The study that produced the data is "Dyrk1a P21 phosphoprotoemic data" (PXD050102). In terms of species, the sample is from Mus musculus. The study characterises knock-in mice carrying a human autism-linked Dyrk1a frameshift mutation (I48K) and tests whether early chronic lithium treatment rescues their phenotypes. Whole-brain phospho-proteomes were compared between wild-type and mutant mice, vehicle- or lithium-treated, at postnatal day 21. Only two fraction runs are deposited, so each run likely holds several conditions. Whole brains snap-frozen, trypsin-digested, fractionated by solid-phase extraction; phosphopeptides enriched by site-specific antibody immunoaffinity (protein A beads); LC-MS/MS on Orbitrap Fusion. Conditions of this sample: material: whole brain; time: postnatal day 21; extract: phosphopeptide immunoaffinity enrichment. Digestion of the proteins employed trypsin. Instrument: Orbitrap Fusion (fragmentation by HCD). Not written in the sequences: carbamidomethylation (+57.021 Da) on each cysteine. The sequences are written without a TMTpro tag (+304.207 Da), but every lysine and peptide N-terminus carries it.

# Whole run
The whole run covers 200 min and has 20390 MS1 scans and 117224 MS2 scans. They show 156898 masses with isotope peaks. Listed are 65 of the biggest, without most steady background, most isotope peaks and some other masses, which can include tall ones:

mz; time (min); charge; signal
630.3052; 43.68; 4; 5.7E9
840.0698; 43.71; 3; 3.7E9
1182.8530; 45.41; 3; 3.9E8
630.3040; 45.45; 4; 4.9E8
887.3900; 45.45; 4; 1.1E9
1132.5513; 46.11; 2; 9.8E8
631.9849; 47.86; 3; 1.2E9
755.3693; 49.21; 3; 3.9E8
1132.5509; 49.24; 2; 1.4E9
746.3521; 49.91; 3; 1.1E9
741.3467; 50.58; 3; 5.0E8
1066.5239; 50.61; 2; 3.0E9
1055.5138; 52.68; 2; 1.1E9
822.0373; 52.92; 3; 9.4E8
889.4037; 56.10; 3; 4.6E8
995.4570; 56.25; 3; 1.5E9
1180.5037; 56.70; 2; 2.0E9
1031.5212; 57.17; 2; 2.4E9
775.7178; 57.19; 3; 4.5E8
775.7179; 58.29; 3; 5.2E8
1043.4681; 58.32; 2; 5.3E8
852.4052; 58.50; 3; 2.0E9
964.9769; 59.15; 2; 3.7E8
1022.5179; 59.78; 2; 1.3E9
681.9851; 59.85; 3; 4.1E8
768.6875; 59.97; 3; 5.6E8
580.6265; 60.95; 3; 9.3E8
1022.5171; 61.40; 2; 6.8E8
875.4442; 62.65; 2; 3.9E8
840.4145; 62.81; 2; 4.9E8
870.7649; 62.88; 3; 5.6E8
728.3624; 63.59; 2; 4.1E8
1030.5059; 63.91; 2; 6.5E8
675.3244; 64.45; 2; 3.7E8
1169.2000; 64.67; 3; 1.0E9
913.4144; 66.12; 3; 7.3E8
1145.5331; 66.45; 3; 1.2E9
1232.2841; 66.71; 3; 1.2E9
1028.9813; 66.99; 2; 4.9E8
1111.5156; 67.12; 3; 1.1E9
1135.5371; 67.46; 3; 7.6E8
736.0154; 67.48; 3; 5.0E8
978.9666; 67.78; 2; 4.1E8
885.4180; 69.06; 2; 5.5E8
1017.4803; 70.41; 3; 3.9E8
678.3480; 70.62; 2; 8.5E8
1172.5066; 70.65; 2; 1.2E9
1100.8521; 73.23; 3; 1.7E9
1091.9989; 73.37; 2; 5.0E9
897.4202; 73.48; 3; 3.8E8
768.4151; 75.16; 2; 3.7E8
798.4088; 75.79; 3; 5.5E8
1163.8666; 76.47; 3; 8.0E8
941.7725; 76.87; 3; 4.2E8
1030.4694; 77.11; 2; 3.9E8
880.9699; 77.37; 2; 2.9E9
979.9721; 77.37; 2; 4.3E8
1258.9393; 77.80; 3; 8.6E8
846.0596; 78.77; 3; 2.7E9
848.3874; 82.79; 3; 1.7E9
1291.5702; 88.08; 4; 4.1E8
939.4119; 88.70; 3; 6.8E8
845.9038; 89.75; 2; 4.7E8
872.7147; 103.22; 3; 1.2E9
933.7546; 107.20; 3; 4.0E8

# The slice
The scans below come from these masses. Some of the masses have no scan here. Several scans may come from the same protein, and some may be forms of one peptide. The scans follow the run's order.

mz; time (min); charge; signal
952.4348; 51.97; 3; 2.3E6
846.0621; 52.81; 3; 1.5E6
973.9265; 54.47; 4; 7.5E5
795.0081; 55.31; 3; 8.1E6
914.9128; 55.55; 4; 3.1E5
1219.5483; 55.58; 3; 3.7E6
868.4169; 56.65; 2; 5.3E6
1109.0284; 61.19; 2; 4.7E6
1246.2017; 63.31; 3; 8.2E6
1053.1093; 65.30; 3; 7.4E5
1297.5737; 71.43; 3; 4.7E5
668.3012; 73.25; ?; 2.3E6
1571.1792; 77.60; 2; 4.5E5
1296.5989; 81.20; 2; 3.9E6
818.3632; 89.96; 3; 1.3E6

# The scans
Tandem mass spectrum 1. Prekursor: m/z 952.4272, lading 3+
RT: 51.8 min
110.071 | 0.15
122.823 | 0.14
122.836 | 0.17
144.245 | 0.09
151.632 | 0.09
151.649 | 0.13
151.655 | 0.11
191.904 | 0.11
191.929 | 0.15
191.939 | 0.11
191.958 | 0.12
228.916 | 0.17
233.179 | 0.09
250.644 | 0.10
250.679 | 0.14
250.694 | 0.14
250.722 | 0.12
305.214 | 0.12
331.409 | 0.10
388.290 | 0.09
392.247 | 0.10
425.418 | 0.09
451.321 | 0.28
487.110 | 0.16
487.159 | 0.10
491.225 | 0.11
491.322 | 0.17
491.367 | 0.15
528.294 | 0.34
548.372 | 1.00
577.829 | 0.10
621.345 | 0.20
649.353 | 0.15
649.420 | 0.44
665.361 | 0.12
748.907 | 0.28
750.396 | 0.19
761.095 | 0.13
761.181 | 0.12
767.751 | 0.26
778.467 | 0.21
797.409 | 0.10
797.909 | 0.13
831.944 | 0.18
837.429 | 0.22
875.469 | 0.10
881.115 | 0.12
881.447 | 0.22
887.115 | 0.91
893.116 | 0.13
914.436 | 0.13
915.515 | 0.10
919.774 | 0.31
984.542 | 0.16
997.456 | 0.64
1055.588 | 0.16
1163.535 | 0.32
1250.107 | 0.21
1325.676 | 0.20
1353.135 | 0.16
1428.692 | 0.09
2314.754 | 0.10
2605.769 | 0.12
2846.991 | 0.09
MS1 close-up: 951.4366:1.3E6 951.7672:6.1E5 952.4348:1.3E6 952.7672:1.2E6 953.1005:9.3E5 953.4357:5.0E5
Possible peptides:
- SQETSCPS(+79.97)PASSVAS(+79.97)HETPK [0.98]
Assigned peaks:
mz,ion
451.321,y1
548.372,y2
649.420,y3
778.467,y4
915.515,y5
392.247,b1
649.353,b3
750.396,b4
837.429,b5
997.456,b6
984.542,y6-H3PO4
1055.588,y7-H3PO4
528.294,y7-H3PO4²⁺
577.829,y8-H3PO4²⁺
748.907,y12-H3PO4²⁺
1163.535,b8-H3PO4
621.345,a3
919.774,precursor-H3PO4³⁺
110.071,imm H
305.214,intact tag

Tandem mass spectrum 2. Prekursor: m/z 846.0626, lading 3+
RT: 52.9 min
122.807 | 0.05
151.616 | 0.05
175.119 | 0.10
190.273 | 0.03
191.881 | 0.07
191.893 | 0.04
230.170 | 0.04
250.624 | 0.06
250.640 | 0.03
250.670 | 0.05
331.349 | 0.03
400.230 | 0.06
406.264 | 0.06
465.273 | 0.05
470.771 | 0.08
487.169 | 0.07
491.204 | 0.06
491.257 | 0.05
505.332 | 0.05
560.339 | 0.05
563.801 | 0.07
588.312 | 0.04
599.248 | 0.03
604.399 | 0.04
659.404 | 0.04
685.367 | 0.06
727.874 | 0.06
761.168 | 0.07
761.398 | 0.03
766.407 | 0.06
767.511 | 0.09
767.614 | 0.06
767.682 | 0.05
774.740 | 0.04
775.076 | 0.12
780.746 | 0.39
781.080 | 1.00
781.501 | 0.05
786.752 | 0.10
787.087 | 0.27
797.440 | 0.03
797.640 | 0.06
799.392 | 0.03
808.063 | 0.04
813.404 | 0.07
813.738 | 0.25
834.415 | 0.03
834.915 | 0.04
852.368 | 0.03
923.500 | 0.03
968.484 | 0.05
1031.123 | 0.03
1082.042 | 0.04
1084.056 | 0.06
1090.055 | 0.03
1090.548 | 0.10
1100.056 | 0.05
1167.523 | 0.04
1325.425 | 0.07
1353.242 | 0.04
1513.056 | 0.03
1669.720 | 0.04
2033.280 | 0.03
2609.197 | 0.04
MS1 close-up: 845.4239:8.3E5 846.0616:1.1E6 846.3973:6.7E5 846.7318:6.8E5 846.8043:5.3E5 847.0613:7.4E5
Possible peptides:
- TVVS(+79.97)SGS(+79.97)AAGEGEVRPSTPQR [0.55]
- TVVS(+79.97)S(+79.97)GSAAGEGEVRPSTPQR [0.40]
Localization is not certain.
Assigned peaks under the best match:
mz,ion
175.119,y1
400.230,y3
588.312,y5
685.367,y6
470.771,y8²⁺
563.801,y10²⁺
727.874,y14²⁺
406.264,b1
505.332,b2
604.399,b3
923.500,y8-NH3
834.415,y17-H3PO4²⁺
813.404,precursor-H3PO4³⁺
834.915,y17-H3PO4²⁺+i

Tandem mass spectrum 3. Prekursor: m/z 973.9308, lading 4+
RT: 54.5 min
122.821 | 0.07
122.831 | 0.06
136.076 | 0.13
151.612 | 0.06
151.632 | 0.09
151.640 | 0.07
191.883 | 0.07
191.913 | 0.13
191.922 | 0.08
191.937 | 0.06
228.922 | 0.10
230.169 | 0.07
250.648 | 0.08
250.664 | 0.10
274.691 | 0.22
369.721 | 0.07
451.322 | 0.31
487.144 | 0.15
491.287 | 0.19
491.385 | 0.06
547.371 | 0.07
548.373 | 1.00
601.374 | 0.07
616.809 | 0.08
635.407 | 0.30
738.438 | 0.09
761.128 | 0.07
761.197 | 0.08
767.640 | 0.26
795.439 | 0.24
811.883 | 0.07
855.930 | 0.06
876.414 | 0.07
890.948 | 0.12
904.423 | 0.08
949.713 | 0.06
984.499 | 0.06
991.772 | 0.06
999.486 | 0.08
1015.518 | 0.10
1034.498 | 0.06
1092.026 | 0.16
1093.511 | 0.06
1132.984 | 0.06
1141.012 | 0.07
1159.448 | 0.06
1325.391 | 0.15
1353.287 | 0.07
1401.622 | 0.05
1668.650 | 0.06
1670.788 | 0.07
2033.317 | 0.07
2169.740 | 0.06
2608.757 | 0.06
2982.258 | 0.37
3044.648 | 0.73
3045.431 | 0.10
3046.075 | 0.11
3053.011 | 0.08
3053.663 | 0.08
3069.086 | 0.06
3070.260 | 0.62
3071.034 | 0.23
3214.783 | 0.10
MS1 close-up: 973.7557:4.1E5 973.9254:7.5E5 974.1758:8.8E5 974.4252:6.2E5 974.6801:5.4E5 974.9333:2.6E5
Possible peptides:
- RAS(+79.97)HPAVESSSEQGASEADIDS(+79.97)DSGYCSPK [0.50]
- RAS(+79.97)HPAVESSSEQGASEADIDSDS(+79.97)GYCSPK [0.35]
Localization is not certain.
Assigned peaks under the best match:
mz,ion
451.322,y1
548.373,y2
274.691,y2²⁺
635.407,y3
795.439,y4
1015.518,y6
616.809,b8²⁺
811.883,b12²⁺
904.423,b14²⁺
1141.012,b19²⁺
1401.622,y10-H3PO4
601.374,b3-H3PO4
738.438,b4-H3PO4
369.721,b4-H3PO4²⁺
890.948,b15-H3PO4²⁺
1092.026,b19-H3PO4²⁺
136.076,imm Y

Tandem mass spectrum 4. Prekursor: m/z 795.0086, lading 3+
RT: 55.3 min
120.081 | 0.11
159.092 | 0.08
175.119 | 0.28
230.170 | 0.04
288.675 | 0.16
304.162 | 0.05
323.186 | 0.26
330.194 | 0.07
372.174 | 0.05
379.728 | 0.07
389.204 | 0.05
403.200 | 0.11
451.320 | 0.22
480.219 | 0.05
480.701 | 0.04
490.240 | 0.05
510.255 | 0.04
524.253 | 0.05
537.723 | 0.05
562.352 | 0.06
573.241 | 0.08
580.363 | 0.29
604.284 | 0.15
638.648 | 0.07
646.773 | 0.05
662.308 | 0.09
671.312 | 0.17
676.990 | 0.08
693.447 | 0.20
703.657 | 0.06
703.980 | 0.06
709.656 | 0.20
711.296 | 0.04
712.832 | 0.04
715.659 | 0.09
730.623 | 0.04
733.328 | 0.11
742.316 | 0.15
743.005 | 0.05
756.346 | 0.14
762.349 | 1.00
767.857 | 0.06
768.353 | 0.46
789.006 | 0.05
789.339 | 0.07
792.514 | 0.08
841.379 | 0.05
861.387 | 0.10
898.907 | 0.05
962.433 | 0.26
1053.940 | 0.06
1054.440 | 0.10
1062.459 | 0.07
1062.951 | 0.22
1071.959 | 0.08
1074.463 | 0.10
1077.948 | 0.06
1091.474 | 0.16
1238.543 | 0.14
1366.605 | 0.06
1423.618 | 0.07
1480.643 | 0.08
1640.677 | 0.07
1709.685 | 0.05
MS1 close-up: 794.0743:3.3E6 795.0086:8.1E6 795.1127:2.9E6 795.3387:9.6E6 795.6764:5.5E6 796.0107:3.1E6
Possible peptides:
- RDS(+79.97)CGGGAFETQENWER [0.99]
Assigned peaks:
mz,ion
175.119,y1
304.162,y2
490.240,y3
604.284,y4
733.328,y5
861.387,y6
962.433,y7
1091.474,y8
1238.543,y9
1366.605,y11
1423.618,y12
1480.643,y13
1640.677,y14
288.675,b2²⁺
372.174,b3²⁺
480.701,b5²⁺
537.723,b7²⁺
573.241,b8²⁺
646.773,b9²⁺
711.296,b10²⁺
1709.685,y15-H3PO4
323.186,b3-H3PO4²⁺
403.200,b4-H3PO4²⁺
524.253,b8-H3PO4²⁺
662.308,b10-H3PO4²⁺
712.832,b11-H3PO4²⁺
841.379,b13-H3PO4²⁺
762.349,precursor-H3PO4³⁺
789.006,precursor-H2O³⁺
789.339,precursor-NH3³⁺
120.081,imm F
159.092,imm W

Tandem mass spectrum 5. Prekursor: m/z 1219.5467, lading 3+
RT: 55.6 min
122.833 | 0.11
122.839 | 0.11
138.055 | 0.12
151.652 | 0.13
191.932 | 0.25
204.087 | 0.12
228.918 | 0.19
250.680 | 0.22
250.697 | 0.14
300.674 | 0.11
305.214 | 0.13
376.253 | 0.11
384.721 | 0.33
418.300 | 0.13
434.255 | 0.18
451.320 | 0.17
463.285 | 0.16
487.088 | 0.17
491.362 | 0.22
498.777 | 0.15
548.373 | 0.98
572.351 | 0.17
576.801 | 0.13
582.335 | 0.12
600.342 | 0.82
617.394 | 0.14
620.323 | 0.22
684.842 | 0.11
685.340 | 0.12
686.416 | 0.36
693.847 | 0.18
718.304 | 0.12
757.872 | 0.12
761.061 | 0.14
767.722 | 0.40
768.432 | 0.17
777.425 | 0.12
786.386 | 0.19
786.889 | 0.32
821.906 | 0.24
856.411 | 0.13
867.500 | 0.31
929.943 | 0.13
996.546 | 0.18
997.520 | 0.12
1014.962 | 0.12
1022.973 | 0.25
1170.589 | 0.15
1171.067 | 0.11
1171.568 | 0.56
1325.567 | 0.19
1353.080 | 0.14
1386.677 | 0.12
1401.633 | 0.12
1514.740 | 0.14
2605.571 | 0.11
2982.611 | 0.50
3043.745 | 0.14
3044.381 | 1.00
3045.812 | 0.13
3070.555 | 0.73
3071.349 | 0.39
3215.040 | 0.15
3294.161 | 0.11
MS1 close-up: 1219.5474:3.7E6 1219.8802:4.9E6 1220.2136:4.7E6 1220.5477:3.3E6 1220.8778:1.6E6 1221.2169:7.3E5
Possible peptides:
- ASHPAVESSSEQGASEADIDSDSGYCS(+79.97)PK [0.98]
Assigned peaks:
mz,ion
451.320,y1
548.373,y2
376.253,b1
463.285,b2
600.342,b3
300.674,b3²⁺
768.432,b5
384.721,b5²⁺
867.500,b6
434.255,b6²⁺
996.546,b7
498.777,b7²⁺
1386.677,b11
693.847,b11²⁺
1514.740,b12
757.872,b12²⁺
786.386,b13²⁺
821.906,b14²⁺
929.943,b16²⁺
1022.973,b18²⁺
617.394,y3-H3PO4
777.425,y4-H3PO4
997.520,y6-H3PO4
1401.633,y10-H3PO4
582.335,b3-H2O
576.801,b9-H2O²⁺
620.323,b10-H2O²⁺
684.842,b11-H2O²⁺
856.411,b15-H2O²⁺
572.351,a3
305.214,intact tag
685.340,b11-H2O²⁺+i
786.889,b13²⁺+i

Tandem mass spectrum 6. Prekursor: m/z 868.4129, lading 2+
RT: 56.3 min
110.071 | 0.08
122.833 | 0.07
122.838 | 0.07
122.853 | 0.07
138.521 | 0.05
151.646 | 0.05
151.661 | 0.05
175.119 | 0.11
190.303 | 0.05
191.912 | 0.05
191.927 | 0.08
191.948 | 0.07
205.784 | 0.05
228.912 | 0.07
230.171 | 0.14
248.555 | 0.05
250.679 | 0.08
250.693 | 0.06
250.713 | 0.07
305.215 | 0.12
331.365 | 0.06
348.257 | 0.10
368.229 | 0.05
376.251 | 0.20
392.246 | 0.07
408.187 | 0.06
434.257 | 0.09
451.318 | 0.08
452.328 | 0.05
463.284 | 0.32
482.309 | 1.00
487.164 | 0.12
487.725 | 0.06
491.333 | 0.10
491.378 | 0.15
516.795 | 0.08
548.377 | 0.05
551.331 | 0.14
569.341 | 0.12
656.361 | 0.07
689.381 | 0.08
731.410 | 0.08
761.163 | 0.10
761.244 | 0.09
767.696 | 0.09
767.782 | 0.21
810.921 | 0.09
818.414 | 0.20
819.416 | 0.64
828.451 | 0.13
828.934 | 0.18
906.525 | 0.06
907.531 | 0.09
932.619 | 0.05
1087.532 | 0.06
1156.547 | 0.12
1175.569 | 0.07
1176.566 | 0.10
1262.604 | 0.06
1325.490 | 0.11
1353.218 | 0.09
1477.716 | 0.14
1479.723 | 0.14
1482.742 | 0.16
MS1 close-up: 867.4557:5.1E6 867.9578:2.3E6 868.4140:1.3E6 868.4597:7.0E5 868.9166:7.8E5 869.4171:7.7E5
Possible peptides:
- ASPEEPGDS(+79.97)PPLR [0.99]
Assigned peaks:
mz,ion
175.119,y1
482.309,y4
376.251,b1
463.284,b2
689.381,b4
1087.532,b8
368.229,y3-NH3
551.331,y5-H3PO4
1175.569,y11-H3PO4
1262.604,y12-H3PO4
1156.547,b9-H3PO4
348.257,a1
305.215,intact tag
1176.566,y11-H3PO4+i

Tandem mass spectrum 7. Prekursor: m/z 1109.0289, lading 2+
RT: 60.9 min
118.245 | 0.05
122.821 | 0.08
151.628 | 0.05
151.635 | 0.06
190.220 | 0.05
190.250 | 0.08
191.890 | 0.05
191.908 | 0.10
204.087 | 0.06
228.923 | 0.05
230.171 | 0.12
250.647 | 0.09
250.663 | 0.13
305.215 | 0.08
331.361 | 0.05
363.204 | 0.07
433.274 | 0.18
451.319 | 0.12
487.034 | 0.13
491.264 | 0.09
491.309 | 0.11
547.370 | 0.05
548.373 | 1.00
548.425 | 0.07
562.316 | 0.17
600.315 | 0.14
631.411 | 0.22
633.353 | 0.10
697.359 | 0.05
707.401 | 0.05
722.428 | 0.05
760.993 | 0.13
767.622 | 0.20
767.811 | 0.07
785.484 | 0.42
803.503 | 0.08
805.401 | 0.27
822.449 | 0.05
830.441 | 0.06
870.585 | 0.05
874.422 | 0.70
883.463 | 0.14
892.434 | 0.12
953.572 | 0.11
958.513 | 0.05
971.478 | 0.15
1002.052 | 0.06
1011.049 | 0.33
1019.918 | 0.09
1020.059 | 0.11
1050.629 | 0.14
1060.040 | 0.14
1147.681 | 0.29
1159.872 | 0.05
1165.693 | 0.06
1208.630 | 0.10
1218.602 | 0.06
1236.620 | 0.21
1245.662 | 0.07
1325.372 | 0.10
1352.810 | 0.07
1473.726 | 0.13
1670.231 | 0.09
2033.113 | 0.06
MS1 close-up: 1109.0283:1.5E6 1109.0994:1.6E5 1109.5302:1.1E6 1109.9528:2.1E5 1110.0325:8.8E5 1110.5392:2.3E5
Possible peptides:
- QEAGDS(+79.97)PPPAPGT(+79.97)PK [0.99]
Assigned peaks:
mz,ion
451.319,y1
548.373,y2
883.463,y5
1245.662,y9
433.274,b1
562.316,b2
633.353,b3
805.401,b5
631.411,y3-H3PO4
785.484,y5-H3PO4
953.572,y7-H3PO4
1050.629,y8-H3PO4
1147.681,y9-H3PO4
874.422,b6-H3PO4
971.478,b7-H3PO4
1236.620,b10-H3PO4
1060.040,precursor-H3PO4²⁺
363.204,int PPPA
305.215,intact tag

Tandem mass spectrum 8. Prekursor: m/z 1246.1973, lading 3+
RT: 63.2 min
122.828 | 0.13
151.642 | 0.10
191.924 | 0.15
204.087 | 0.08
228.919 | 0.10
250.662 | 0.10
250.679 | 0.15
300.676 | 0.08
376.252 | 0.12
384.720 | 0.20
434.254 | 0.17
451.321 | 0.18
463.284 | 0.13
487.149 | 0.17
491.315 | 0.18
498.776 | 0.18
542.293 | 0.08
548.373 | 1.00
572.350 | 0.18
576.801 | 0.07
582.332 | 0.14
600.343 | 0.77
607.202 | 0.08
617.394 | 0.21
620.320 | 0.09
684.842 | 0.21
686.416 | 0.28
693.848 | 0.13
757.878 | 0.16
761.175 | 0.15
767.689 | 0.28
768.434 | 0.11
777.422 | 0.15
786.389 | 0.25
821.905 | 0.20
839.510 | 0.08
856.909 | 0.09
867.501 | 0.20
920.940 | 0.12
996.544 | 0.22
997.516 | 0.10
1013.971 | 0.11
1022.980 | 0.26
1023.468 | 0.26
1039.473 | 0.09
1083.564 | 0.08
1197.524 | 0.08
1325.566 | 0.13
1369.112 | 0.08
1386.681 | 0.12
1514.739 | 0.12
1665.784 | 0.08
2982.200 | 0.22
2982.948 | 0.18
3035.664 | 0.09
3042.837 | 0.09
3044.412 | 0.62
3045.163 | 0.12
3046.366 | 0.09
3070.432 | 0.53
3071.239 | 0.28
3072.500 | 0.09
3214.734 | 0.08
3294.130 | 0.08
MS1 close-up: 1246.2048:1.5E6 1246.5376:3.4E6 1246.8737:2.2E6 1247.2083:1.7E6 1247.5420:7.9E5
Possible peptides:
- ASHPAVESSSEQGAS(+79.97)EADIDSDSGYCS(+79.97)PK [0.45]
- ASHPAVESSSEQGASEADIDSDS(+79.97)GYCS(+79.97)PK [0.30]
- ASHPAVESSSEQGASEADIDS(+79.97)DSGYCS(+79.97)PK [0.20]
Localization is not certain.
Assigned peaks under the best match:
mz,ion
451.321,y1
548.373,y2
376.252,b1
463.284,b2
600.343,b3
300.676,b3²⁺
768.434,b5
384.720,b5²⁺
867.501,b6
434.254,b6²⁺
996.544,b7
498.776,b7²⁺
542.293,b8²⁺
1386.681,b11
693.848,b11²⁺
1514.739,b12
757.878,b12²⁺
786.389,b13²⁺
821.905,b14²⁺
617.394,y3-H3PO4
777.422,y4-H3PO4
997.516,y6-H3PO4
582.332,b3-H2O
576.801,b9-H2O²⁺
620.320,b10-H2O²⁺
684.842,b11-H2O²⁺
920.940,b16-H3PO4²⁺
1013.971,b18-H3PO4²⁺
572.350,a3
839.510,a6

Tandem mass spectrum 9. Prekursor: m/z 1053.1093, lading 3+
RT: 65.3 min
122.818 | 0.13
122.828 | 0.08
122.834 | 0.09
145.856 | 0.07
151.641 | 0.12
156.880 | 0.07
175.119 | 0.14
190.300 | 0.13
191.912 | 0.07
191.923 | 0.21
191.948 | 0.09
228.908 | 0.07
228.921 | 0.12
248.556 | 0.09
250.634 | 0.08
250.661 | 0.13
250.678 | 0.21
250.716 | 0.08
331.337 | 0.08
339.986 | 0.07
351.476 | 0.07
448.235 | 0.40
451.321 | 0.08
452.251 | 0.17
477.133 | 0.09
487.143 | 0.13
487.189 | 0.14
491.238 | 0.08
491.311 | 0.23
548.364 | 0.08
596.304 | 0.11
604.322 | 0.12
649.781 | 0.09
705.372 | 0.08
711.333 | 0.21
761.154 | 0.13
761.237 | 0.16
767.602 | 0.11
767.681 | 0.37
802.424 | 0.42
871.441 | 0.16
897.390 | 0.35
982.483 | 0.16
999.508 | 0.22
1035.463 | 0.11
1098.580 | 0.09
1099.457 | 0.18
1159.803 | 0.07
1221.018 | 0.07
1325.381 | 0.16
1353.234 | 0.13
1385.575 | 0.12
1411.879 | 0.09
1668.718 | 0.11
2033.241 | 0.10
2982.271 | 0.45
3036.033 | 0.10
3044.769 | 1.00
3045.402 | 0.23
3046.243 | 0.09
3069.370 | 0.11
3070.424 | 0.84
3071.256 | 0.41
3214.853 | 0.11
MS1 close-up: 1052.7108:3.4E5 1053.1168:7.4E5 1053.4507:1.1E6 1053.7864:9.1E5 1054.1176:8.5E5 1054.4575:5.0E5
Possible peptides:
- M(+15.99)GSDGESDQASGTSSDEVQS(+79.97)PTGVCLR [0.99]
Assigned peaks:
mz,ion
175.119,y1
448.235,y3
604.322,y5
705.372,y6
802.424,y7
452.251,b1
596.304,b3
711.333,b4
897.390,b6
1099.457,b8
1385.575,b11
871.441,y8-H3PO4
999.508,y9-H3PO4
1098.580,y10-H3PO4
1035.463,b8-CH4SO

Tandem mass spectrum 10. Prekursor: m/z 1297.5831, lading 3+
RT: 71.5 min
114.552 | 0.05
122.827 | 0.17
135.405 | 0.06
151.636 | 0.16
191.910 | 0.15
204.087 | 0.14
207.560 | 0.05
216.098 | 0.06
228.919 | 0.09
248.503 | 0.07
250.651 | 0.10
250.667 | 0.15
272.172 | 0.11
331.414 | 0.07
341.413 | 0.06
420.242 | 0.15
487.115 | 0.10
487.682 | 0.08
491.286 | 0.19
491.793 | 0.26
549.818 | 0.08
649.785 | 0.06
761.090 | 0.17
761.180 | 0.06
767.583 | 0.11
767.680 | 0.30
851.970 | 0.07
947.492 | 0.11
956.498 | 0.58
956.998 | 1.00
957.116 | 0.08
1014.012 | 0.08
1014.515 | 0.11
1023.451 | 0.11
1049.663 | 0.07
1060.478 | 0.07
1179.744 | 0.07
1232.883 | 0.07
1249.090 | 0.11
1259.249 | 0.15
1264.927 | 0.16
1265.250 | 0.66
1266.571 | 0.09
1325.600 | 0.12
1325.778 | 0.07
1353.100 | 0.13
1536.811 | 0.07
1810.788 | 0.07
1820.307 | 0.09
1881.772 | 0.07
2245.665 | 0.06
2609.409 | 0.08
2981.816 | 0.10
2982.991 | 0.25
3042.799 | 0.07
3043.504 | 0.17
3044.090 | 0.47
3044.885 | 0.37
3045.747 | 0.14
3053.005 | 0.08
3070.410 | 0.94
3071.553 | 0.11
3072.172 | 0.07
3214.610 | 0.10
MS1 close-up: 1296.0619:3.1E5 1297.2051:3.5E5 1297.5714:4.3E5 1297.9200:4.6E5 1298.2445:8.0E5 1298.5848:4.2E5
Possible peptides:
- DSSGQEDET(+79.97)QSSNDDPSQSVTSQDAQEIIRPR [0.20]
- DSSGQEDETQS(+79.97)SNDDPSQSVTSQDAQEIIRPR [0.15]
- DSSGQEDETQSS(+79.97)NDDPSQSVTSQDAQEIIRPR [0.15]
Localization is not certain.
Assigned peaks under the best match:
mz,ion
272.172,y2
491.793,y8²⁺
956.498,y17²⁺
1014.012,y18²⁺
420.242,b1
1023.451,b7
947.492,y17-H2O²⁺
1264.927,precursor-H3PO4³⁺
956.998,y17²⁺+i
1014.515,y18²⁺+i

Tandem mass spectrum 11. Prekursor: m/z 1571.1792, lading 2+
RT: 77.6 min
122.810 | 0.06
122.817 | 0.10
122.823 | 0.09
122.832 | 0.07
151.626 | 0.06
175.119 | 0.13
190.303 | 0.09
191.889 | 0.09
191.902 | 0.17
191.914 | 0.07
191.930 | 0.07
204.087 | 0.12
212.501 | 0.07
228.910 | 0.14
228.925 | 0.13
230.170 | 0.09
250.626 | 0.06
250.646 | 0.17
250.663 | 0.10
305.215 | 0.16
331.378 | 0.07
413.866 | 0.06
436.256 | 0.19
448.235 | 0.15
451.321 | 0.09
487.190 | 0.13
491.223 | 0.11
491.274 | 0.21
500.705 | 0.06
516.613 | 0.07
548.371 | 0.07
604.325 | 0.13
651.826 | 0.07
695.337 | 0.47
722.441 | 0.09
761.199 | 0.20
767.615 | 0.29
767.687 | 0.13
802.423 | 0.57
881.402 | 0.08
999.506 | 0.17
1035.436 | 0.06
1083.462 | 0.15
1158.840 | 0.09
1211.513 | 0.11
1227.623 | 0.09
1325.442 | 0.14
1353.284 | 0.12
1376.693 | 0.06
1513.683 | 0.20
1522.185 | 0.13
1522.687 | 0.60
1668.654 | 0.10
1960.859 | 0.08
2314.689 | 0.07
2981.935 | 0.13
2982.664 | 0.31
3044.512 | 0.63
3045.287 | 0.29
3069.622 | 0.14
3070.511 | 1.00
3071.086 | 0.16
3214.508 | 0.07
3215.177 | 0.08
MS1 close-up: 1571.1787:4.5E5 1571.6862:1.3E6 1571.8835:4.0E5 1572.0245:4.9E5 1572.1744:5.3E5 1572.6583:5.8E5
Against scan 9, this peptide measures about 15.96 Da lighter. The peaks in common include scan 9's y1, y3, y5 and y7.
Possible peptides:
- MGSDGESDQASGTSSDEVQS(+79.97)PTGVCLR [0.85]
Assigned peaks:
mz,ion
175.119,y1
448.235,y3
604.325,y5
802.423,y7
436.256,b1
695.337,b4
881.402,b6
1083.462,b8
1211.513,b9
999.506,y9-H3PO4
1227.623,y11-H3PO4
1522.185,precursor-H3PO4²⁺
305.215,intact tag

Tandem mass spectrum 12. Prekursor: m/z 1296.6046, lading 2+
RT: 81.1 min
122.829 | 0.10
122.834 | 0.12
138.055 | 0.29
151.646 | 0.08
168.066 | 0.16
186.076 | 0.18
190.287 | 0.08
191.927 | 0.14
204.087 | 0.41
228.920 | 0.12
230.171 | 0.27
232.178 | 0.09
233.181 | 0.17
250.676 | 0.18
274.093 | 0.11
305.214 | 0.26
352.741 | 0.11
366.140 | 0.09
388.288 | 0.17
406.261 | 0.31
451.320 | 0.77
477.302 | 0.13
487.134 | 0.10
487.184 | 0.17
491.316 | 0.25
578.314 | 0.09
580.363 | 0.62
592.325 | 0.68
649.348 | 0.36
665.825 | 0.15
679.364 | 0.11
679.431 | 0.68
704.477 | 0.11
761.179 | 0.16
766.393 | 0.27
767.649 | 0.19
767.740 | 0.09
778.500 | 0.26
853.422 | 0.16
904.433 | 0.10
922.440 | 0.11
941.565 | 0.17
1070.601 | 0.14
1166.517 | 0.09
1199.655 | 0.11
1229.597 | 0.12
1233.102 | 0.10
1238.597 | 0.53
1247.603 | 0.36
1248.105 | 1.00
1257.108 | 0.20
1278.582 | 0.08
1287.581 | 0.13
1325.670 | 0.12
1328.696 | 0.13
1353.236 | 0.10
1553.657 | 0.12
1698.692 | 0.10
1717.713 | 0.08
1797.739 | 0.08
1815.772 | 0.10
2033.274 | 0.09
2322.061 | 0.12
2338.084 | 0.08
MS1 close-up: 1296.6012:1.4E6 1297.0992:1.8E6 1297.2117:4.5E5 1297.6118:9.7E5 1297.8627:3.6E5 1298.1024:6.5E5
Possible peptides:
- TADSSSS(+79.97)EDEEEYVVEK [0.85]
Assigned peaks:
mz,ion
451.320,y1
580.363,y2
679.431,y3
778.500,y4
941.565,y5
1070.601,y6
1199.655,y7
1328.696,y8
406.261,b1
477.302,b2
592.325,b3
679.364,b4
766.393,b5
853.422,b6
922.440,b7-H3PO4
1166.517,b9-H3PO4
1553.657,b12-H3PO4
1815.772,b14-H3PO4
1247.603,precursor-H3PO4²⁺
1287.581,precursor-H2O²⁺
305.214,intact tag
1248.105,precursor-H3PO4²⁺+i

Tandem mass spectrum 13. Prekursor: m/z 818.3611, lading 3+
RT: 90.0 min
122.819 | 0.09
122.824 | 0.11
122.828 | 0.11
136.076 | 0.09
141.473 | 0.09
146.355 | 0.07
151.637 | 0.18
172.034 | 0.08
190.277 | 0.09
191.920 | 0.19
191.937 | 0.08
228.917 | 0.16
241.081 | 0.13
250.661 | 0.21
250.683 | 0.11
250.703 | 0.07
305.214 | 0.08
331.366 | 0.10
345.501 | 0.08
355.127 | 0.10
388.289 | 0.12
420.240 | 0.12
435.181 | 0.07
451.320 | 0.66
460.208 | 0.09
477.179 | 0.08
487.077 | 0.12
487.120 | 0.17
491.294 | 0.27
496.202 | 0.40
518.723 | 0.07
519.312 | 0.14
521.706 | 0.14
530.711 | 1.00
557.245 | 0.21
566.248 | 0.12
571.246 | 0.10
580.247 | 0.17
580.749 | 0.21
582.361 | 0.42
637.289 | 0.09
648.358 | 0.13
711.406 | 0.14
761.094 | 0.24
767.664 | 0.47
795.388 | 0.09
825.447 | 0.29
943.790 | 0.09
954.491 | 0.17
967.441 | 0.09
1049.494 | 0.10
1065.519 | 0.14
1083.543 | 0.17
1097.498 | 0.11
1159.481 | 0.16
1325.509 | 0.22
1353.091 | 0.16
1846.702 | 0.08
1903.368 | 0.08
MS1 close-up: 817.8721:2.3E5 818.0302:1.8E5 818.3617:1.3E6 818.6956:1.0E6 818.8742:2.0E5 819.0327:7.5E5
Possible peptides: none found

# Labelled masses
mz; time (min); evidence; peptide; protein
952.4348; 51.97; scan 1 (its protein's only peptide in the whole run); SQETSCPS(+79.97)PASSVAS(+79.97)HETPK; Synrg (rests on one peptide)
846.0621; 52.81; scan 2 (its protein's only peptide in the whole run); TVVS(+79.97)SGS(+79.97)AAGEGEVRPSTPQR (site uncertain); Xkr4 (rests on one peptide)
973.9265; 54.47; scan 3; RAS(+79.97)HPAVESSSEQGASEADIDS(+79.97)DSGYCSPK (site uncertain); Secisbp2l
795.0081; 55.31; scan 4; RDS(+79.97)CGGGAFETQENWER; Scap
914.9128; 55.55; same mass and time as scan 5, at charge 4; ASHPAVESSSEQGASEADIDSDSGYCS(+79.97)PK; Secisbp2l
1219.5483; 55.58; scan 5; ASHPAVESSSEQGASEADIDSDSGYCS(+79.97)PK; Secisbp2l
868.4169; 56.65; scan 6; ASPEEPGDS(+79.97)PPLR; Scap
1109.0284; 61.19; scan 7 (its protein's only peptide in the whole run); QEAGDS(+79.97)PPPAPGT(+79.97)PK; Taf6 (rests on one peptide)
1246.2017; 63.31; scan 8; ASHPAVESSSEQGAS(+79.97)EADIDSDSGYCS(+79.97)PK (site uncertain); Secisbp2l
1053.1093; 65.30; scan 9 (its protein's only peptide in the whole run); M(+15.99)GSDGESDQASGTSSDEVQS(+79.97)PTGVCLR; Cdk17 (rests on one peptide)
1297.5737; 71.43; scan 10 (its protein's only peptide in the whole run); DSSGQEDET(+79.97)QSSNDDPSQSVTSQDAQEIIRPR (only a guess); Mier1, if the peptide is right (rests on one peptide)
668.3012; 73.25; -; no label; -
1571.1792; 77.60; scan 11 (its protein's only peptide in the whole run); MGSDGESDQASGTSSDEVQS(+79.97)PTGVCLR; Cdk17 (rests on one peptide)
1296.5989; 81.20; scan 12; TADSSSS(+79.97)EDEEEYVVEK; Cbx5
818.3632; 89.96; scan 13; no label; -

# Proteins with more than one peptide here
- Scans 3, 5 and 8: 2 peptides of Selenocysteine insertion sequence-binding protein 2-like (Secisbp2l, Q6A098). These scans cover residues 249-278 of its 1086 residues.
- Scans 4 and 6: 2 peptides of Sterol regulatory element-binding protein cleavage-activating protein (Scap, Q6GQT6). These scans cover residues 819-835 and 842-854 of its 1276 residues.